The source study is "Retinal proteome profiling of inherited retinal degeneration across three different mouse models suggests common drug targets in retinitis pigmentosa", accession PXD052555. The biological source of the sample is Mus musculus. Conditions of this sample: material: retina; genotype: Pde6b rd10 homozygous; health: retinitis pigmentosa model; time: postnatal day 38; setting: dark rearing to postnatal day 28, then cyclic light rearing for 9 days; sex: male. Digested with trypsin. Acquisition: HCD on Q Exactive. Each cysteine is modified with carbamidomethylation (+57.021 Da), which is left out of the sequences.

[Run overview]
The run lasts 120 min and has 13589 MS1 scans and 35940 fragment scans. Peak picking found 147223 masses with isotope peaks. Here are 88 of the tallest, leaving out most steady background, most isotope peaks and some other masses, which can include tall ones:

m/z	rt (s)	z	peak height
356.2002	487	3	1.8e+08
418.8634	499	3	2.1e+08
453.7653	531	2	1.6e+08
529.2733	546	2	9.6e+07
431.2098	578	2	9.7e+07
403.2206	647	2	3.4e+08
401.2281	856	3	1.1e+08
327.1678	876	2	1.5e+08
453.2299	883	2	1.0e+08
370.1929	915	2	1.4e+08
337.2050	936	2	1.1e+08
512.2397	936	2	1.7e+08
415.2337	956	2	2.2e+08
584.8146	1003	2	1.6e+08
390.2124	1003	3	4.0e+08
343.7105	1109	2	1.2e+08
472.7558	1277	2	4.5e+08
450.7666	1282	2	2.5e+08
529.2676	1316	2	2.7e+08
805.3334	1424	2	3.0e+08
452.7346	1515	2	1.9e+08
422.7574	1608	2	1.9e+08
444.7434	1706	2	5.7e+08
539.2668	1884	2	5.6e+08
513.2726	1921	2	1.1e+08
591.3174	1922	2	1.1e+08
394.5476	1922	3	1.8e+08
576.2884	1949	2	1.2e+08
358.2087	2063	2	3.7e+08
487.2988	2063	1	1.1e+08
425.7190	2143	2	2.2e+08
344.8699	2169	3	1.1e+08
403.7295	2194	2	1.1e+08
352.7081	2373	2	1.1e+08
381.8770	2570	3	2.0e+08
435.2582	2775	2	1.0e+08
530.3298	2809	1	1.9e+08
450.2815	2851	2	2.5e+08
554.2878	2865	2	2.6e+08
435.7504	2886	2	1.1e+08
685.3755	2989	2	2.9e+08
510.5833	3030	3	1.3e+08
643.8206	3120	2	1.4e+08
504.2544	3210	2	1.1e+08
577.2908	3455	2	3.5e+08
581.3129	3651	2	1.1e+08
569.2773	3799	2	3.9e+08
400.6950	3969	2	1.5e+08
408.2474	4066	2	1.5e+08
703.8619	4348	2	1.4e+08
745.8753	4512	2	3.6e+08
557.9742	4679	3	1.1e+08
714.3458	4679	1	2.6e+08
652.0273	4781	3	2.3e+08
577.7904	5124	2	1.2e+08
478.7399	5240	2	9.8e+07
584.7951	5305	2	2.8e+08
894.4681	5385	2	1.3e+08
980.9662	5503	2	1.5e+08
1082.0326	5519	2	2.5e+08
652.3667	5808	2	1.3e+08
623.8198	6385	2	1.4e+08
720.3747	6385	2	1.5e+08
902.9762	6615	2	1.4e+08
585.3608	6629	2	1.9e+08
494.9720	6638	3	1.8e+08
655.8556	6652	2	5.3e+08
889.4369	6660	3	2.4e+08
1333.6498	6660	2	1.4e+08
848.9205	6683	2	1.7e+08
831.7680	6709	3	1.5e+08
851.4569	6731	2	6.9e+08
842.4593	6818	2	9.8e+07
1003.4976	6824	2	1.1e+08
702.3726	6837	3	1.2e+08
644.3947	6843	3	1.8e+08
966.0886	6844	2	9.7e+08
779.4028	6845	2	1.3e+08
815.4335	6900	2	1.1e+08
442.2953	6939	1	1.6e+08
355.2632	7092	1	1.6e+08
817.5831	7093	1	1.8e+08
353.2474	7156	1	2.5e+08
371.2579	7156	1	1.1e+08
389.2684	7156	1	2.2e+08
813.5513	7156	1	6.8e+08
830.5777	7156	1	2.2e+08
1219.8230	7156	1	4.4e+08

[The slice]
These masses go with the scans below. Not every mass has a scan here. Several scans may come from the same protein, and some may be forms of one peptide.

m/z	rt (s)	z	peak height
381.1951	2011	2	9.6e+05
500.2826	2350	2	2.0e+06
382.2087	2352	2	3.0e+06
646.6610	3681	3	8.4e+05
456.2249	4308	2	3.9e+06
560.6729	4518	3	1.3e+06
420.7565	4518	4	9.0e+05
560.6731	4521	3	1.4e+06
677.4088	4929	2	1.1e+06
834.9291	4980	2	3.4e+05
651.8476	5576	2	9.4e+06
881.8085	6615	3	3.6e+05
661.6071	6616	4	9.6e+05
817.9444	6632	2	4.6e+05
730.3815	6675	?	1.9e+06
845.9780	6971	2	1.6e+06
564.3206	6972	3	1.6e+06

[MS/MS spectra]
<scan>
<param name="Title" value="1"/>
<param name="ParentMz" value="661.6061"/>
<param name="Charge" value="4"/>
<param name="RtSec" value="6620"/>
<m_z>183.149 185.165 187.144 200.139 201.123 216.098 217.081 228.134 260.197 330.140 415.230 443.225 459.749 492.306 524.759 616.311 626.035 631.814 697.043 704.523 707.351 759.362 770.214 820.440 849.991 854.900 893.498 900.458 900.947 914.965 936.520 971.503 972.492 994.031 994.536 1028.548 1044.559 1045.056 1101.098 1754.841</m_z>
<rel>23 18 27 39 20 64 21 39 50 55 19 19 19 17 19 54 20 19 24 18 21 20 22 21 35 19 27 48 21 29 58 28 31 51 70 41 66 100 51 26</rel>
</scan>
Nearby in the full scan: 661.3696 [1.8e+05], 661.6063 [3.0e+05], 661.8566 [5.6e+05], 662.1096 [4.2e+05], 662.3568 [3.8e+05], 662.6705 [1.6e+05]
Candidate: SQNIITDSSSLNAEAIRQRLADLK
ID confidence: high, 90%
Ions assigned:
b2 216.098
y2 260.197
b3 330.140
a4 415.230
b4 443.225
y17(2+) 936.520
y18(2+) 994.031
y18(2+) isotope 994.536
y19(2+) 1044.559
y19(2+) isotope 1045.056
y20(2+) 1101.098

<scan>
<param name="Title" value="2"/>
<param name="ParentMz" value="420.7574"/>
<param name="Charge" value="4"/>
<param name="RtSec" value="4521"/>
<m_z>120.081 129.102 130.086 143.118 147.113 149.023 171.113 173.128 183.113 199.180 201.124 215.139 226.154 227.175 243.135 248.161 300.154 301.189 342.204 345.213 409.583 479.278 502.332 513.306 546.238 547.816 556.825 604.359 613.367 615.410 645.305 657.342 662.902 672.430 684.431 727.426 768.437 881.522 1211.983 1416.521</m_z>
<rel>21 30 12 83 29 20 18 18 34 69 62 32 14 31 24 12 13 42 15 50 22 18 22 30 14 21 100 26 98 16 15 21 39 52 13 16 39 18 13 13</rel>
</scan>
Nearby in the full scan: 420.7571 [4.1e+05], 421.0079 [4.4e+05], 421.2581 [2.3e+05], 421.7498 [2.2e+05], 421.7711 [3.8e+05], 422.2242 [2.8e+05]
Candidate: LLEVLSGERLPKPTK
ID confidence: very high, 99%
Ions assigned:
y1-H2O 129.102
y1-NH3 130.086
y1 147.113
int. LS-CO 173.128
int. LS-H2O 183.113
a2 199.180
int. LS 201.124
int. LE-CO 215.139
int. PK 226.154
b2 227.175
int. LE 243.135
y2 248.161
int. LEV 342.204
y3 345.213
y9(2+) 513.306
y10-H2O(2+) 547.816
y10(2+) 556.825
b11(2+) 604.359
y11(2+) 613.367
y12(2+) 662.902
y13(2+) 727.426

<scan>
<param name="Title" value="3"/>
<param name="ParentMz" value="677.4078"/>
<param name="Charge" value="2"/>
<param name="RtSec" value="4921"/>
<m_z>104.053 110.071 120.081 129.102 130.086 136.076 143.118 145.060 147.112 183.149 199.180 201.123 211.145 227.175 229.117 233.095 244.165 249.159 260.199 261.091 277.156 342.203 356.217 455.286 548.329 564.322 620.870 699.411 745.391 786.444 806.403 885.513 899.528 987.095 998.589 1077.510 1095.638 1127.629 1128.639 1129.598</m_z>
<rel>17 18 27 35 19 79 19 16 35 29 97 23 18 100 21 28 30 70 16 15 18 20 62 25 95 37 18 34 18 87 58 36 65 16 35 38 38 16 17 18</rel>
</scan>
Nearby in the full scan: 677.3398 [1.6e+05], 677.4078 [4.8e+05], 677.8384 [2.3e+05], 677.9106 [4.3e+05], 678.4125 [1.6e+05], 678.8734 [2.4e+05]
Compared with scan 2, the neutral mass is about 326.20 Da lighter. Shared peaks include scan 2's b2 and y1. Shifted by that mass, divided by the ion's charge: scan 2's y13(2+) to 564.322 (y10(2+) here).
Candidate: LLEVLSGERLPK
ID confidence: low, 55%
Lower-ranked matches: LLEVISGERLPK (low, 45%)
Ions assigned (first sequence):
y1-H2O 129.102
y1-NH3 130.086
int. SG 145.060
y1 147.112
int. LP-CO 183.149
a2 199.180
int. LS 201.123
int. LP 211.145
b2 227.175
int. EV 229.117
y2 244.165
int. LEV 342.203
b3 356.217
b4 455.286
y10(2+) 564.322
y11(2+) 620.870
y6 699.411
y7 786.444
y8 899.528
y9 998.589
y10 1127.629
y10 isotope 1128.639

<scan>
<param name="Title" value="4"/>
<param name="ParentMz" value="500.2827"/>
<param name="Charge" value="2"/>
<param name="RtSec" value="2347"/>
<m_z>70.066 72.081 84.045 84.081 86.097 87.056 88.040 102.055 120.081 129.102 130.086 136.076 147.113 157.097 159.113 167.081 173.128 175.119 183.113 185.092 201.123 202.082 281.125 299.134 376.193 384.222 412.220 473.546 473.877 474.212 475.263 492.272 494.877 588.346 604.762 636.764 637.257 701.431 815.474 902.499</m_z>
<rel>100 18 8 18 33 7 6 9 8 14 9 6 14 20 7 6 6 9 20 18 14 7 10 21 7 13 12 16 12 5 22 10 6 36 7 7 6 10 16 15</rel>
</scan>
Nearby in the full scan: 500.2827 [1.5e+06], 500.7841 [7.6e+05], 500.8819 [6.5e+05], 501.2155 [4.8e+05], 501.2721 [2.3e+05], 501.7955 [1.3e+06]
Candidate: PSNILVNSR
ID confidence: high, 90%
Ions assigned:
immonium P 70.066
immonium V 72.081
immonium L/I 86.097
immonium N 87.056
a2 157.097
b2-H2O 167.081
y1 175.119
b2 185.092
int. SN 202.082
b3-H2O 281.125
b3 299.134
y3 376.193
a4 384.222
b4 412.220
y4 475.263
y5 588.346
y6 701.431
y7 815.474
y8 902.499

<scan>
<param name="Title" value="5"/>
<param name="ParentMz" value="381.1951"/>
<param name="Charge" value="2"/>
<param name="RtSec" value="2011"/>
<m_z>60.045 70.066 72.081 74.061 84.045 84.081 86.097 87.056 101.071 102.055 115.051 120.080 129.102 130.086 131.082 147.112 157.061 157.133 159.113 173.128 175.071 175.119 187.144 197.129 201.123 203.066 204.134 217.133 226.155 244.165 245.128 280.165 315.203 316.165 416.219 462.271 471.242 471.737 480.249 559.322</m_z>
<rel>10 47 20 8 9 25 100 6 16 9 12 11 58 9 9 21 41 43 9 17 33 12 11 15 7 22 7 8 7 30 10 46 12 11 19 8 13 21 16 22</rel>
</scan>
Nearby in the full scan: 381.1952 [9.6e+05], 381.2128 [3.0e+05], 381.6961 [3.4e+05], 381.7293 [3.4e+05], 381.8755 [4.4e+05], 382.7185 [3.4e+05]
Candidate: SDPFAPK
ID confidence: very high, 99%
Ions assigned:
a1 60.045
immonium P 70.066
immonium K-NH3 84.081
immonium F 120.080
y1-H2O 129.102
y1-NH3 130.086
y1 147.112
a2 175.071
b2 203.066
y2-H2O 226.155
y2 244.165
y5(2+) 280.165
y3 315.203
int. PFA 316.165
y4 462.271
y5 559.322

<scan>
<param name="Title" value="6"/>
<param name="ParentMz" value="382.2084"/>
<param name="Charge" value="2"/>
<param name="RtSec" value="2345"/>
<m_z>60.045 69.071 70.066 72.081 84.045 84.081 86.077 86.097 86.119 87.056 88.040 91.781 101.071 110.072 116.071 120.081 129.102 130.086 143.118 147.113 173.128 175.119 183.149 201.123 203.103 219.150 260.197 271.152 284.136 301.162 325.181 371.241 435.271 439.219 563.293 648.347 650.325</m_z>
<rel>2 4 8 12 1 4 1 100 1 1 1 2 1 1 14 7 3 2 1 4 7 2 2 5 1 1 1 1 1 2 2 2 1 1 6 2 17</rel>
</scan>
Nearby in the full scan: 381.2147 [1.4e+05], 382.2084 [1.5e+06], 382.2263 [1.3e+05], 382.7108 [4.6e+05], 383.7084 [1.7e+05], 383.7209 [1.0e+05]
Candidate: ISGRFSP
ID confidence: high, 95%
Ions assigned:
immonium S 60.045
immonium P 70.066
immonium L/I 86.097
y1 116.071
immonium F 120.081
a2 173.128
b2 201.123
y2 203.103
int. SGR 301.162
y5 563.293
b6 648.347
y6 650.325

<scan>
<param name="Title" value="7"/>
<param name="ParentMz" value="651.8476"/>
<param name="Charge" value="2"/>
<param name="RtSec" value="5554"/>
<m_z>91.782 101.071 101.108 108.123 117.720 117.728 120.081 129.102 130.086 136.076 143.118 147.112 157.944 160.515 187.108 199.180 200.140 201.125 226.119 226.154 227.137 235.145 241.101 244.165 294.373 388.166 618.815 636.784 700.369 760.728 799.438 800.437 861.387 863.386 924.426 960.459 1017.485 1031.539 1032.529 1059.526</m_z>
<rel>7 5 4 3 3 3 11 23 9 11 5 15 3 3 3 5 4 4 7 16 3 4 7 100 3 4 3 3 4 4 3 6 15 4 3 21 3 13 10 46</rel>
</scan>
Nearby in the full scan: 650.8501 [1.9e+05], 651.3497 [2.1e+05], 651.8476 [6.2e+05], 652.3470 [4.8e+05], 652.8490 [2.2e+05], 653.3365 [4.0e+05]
Candidate: GKFIPEQCVPK
ID confidence: moderate, 65%
Lower-ranked matches: anything else (very low, 35%)
Ions assigned:
immonium Q 101.071
immonium K 101.108
immonium F 120.081
y1-H2O 129.102
y1-NH3 130.086
y1 147.112
y2-H2O 226.154
y2-NH3 227.137
y2 244.165
int. QCV 388.166
b8 960.459
a9 1031.539
b9 1059.526

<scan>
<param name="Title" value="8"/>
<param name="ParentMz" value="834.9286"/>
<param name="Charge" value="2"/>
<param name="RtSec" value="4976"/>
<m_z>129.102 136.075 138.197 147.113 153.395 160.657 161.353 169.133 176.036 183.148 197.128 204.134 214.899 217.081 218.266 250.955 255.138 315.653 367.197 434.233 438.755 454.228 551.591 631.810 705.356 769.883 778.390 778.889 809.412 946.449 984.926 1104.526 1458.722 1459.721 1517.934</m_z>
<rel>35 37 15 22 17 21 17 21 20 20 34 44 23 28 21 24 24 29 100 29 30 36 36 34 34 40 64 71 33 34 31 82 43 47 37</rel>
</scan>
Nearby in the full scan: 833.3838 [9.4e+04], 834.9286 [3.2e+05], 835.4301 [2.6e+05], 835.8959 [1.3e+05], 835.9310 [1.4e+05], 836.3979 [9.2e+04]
Candidate: LPGPTVSASYSLEYGK
ID confidence: high, 90%
Ions assigned:
y1-H2O 129.102
immonium Y 136.075
y1 147.113
a2 183.148
y2 204.134
y3 367.197
y15-NH3(2+) 769.883
y15(2+) 778.390
y15(2+) isotope 778.889
y8 946.449
y10 1104.526
y14 1458.722
y14 isotope 1459.721

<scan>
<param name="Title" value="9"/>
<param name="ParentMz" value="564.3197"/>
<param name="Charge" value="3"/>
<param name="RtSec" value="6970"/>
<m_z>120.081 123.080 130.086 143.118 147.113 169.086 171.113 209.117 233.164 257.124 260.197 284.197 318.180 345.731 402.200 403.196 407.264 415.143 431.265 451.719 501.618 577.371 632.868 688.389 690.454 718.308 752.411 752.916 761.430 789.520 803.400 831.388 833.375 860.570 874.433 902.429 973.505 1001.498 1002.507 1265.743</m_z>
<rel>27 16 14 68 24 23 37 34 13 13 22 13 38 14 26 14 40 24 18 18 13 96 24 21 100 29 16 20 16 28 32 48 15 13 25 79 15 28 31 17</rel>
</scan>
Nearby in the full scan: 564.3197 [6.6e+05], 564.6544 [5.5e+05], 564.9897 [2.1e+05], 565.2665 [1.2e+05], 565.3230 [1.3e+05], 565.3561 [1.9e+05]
Candidate: AVQQPDGLAVLGIFLK + a sodium ion in place of a proton (+21.982 Da) (site open)
ID confidence: high, 90%
Ions assigned:
immonium F 120.081
y1-NH3 130.086
a2 143.118
y1 147.113
b2 171.113
int. QQ 257.124
y2 260.197
int. LAV 284.197
int. GIF 318.180
y6(2+) 345.731
y3 407.264
int. LGIF 431.265
y5 577.371
y12(2+) 632.868
y13-NH3(2+) 688.389
y6 690.454
b7 718.308
y14-NH3(2+) 752.411
y14-NH3(2+) isotope 752.916
y7 789.520
a8 803.400
b8 831.388
y8 860.570
a9 874.433
b9 902.429
a10 973.505
b10 1001.498
b10 isotope 1002.507

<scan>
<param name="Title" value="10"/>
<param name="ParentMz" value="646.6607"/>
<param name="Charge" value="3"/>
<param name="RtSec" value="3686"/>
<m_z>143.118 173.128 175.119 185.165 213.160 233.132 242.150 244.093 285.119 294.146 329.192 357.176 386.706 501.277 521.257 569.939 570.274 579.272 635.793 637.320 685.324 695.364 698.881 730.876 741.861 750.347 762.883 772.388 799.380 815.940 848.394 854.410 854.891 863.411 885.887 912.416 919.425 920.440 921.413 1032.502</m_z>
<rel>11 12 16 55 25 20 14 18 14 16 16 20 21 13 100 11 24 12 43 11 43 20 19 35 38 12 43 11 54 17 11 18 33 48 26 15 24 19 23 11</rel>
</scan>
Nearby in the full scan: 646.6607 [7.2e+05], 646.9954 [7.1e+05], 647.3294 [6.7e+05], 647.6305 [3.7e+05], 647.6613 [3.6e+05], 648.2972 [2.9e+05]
Candidate: VLQDLVNDGPDDRPAGTR
ID confidence: very high, 99%
Ions assigned:
y1 175.119
a2 185.165
b2 213.160
int. LQ 242.150
int. QD 244.093
y6(2+) 329.192
int. LQD 357.176
y7(2+) 386.706
y5 501.277
y10(2+) 521.257
y12(2+) 635.793
y13(2+) 685.324
y14(2+) 741.861
y15(2+) 799.380
y16-H2O(2+) 854.410
y16-NH3(2+) 854.891
y16(2+) 863.411

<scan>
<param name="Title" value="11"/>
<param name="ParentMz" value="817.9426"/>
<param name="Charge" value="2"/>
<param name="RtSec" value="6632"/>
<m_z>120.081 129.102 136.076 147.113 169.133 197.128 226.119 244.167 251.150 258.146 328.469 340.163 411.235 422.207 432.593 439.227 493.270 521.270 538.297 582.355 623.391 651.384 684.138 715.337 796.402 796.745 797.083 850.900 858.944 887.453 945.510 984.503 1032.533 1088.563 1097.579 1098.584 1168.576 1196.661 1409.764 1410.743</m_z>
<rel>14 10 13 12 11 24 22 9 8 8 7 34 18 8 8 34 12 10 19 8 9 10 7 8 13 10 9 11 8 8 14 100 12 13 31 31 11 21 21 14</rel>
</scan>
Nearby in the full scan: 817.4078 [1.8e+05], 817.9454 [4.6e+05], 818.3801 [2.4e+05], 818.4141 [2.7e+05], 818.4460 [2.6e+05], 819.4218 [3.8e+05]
Candidate: PQNVVLPGPAPWGFR
ID confidence: high, 90%
Ions assigned:
immonium F 120.081
b2 226.119
b3 340.163
a4 411.235
b4-NH3 422.207
b4 439.227
b5-NH3 521.270
b5 538.297
a6 623.391
b6 651.384
y8 887.453
y9 984.503
y10 1097.579
y10 isotope 1098.584
y11 1196.661
y13 1409.764

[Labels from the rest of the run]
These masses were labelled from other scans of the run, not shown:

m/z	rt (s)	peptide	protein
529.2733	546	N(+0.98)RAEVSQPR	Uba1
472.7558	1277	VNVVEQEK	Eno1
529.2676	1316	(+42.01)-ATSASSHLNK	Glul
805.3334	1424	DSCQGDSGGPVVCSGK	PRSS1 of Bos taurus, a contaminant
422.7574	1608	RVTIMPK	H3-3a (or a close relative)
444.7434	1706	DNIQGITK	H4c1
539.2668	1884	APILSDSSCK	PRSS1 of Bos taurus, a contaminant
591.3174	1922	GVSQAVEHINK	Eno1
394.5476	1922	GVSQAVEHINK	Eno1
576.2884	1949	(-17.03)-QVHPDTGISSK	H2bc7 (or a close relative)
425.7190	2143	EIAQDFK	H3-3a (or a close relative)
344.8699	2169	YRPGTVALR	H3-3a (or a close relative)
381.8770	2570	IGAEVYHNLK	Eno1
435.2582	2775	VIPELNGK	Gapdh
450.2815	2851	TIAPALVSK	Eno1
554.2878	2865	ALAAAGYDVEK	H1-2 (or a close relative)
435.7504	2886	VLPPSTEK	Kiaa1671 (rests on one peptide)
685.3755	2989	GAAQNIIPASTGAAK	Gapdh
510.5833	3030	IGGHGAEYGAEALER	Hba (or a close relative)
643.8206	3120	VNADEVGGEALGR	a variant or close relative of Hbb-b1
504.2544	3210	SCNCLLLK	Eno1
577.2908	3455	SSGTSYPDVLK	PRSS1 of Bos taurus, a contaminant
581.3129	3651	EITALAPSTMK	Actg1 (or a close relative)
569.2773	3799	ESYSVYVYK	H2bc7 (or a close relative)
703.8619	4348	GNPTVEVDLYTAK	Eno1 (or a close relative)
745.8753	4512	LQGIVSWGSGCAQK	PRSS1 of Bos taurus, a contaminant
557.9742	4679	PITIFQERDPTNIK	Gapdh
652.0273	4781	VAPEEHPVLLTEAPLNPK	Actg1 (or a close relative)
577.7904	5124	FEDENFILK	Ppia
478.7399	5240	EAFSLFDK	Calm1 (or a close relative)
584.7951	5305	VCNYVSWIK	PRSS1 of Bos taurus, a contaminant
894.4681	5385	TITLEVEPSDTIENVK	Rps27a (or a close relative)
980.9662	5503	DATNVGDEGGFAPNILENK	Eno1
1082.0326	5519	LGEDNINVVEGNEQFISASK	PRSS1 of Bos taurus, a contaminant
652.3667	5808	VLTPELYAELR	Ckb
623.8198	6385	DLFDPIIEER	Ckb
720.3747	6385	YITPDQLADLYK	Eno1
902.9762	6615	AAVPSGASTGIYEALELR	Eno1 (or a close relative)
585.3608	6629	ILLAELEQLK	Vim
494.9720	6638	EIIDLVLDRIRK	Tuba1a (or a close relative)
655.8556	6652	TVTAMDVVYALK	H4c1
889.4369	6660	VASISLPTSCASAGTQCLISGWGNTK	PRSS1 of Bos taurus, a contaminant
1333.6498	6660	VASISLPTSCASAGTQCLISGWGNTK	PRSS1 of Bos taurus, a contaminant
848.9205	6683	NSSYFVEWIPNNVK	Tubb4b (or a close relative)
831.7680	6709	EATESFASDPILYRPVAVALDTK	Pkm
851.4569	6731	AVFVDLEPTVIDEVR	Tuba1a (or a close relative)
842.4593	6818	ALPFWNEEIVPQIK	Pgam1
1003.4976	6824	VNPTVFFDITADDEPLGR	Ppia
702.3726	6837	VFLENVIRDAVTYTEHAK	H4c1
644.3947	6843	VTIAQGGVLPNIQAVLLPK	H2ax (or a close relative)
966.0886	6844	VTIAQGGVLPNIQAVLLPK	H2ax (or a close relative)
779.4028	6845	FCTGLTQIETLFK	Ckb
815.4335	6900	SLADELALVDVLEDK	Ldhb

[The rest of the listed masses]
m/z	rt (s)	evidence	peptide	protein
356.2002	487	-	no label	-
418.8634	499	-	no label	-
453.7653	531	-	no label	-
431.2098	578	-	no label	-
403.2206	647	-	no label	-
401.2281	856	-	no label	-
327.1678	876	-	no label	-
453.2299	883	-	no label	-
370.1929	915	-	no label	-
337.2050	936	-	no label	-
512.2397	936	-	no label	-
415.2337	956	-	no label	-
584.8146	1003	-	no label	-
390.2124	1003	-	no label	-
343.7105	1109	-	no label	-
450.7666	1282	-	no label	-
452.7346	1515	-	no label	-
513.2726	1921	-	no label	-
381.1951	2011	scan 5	SDPFAPK	Thrap3
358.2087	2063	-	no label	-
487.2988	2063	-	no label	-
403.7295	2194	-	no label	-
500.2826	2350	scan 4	PSNILVNSR	-
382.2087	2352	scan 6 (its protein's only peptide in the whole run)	ISGRFSP	Pdpn (rests on one peptide)
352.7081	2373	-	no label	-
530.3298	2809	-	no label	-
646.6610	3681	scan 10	VLQDLVNDGPDDRPAGTR	Pdlim3
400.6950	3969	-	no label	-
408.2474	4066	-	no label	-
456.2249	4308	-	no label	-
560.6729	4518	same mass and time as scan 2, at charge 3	LLEVLSGERLPKPTK	Sptbn1
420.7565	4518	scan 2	LLEVLSGERLPKPTK	Sptbn1
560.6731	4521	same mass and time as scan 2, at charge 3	LLEVLSGERLPKPTK	Sptbn1
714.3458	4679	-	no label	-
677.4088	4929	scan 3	LLEVLSGERLPK (I or L uncertain)	Sptbn1 (or a close relative)
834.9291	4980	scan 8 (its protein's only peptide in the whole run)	LPGPTVSASYSLEYGK	Aprt (rests on one peptide)
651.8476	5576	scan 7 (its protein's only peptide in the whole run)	GKFIPEQCVPK (uncertain)	Ccdc110, if the peptide is right (rests on one peptide)
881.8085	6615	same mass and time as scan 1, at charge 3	SQNIITDSSSLNAEAIRQRLADLK	Sptbn1
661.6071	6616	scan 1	SQNIITDSSSLNAEAIRQRLADLK	Sptbn1
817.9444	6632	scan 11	PQNVVLPGPAPWGFR	Pdlim3
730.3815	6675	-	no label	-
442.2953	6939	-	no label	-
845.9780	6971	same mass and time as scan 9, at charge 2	AVQQPDGLAVLGIFLK with a sodium ion in place of a proton (+21.982 Da) (unlocalised)	Ca2
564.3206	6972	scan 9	AVQQPDGLAVLGIFLK and a sodium ion in place of a proton (+21.982 Da), position not fixed by the fragments	Ca2
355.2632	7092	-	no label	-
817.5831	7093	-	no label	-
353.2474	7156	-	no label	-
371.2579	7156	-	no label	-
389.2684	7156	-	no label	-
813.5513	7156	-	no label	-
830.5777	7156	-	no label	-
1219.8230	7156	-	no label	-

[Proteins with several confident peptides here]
- Scans 1, 2 and 3: 3 peptides of Spectrin beta chain, non-erythrocytic 1 (Sptbn1, Q62261). These scans cover residues 91-105 and 1548-1571 of its 2363 residues. 1 of the peptides could also come from a close relative.
- Scans 10 and 11: 2 peptides of PDZ and LIM domain protein 3 (Pdlim3, O70209). These scans cover residues 2-16 and 207-224 of its 316 residues.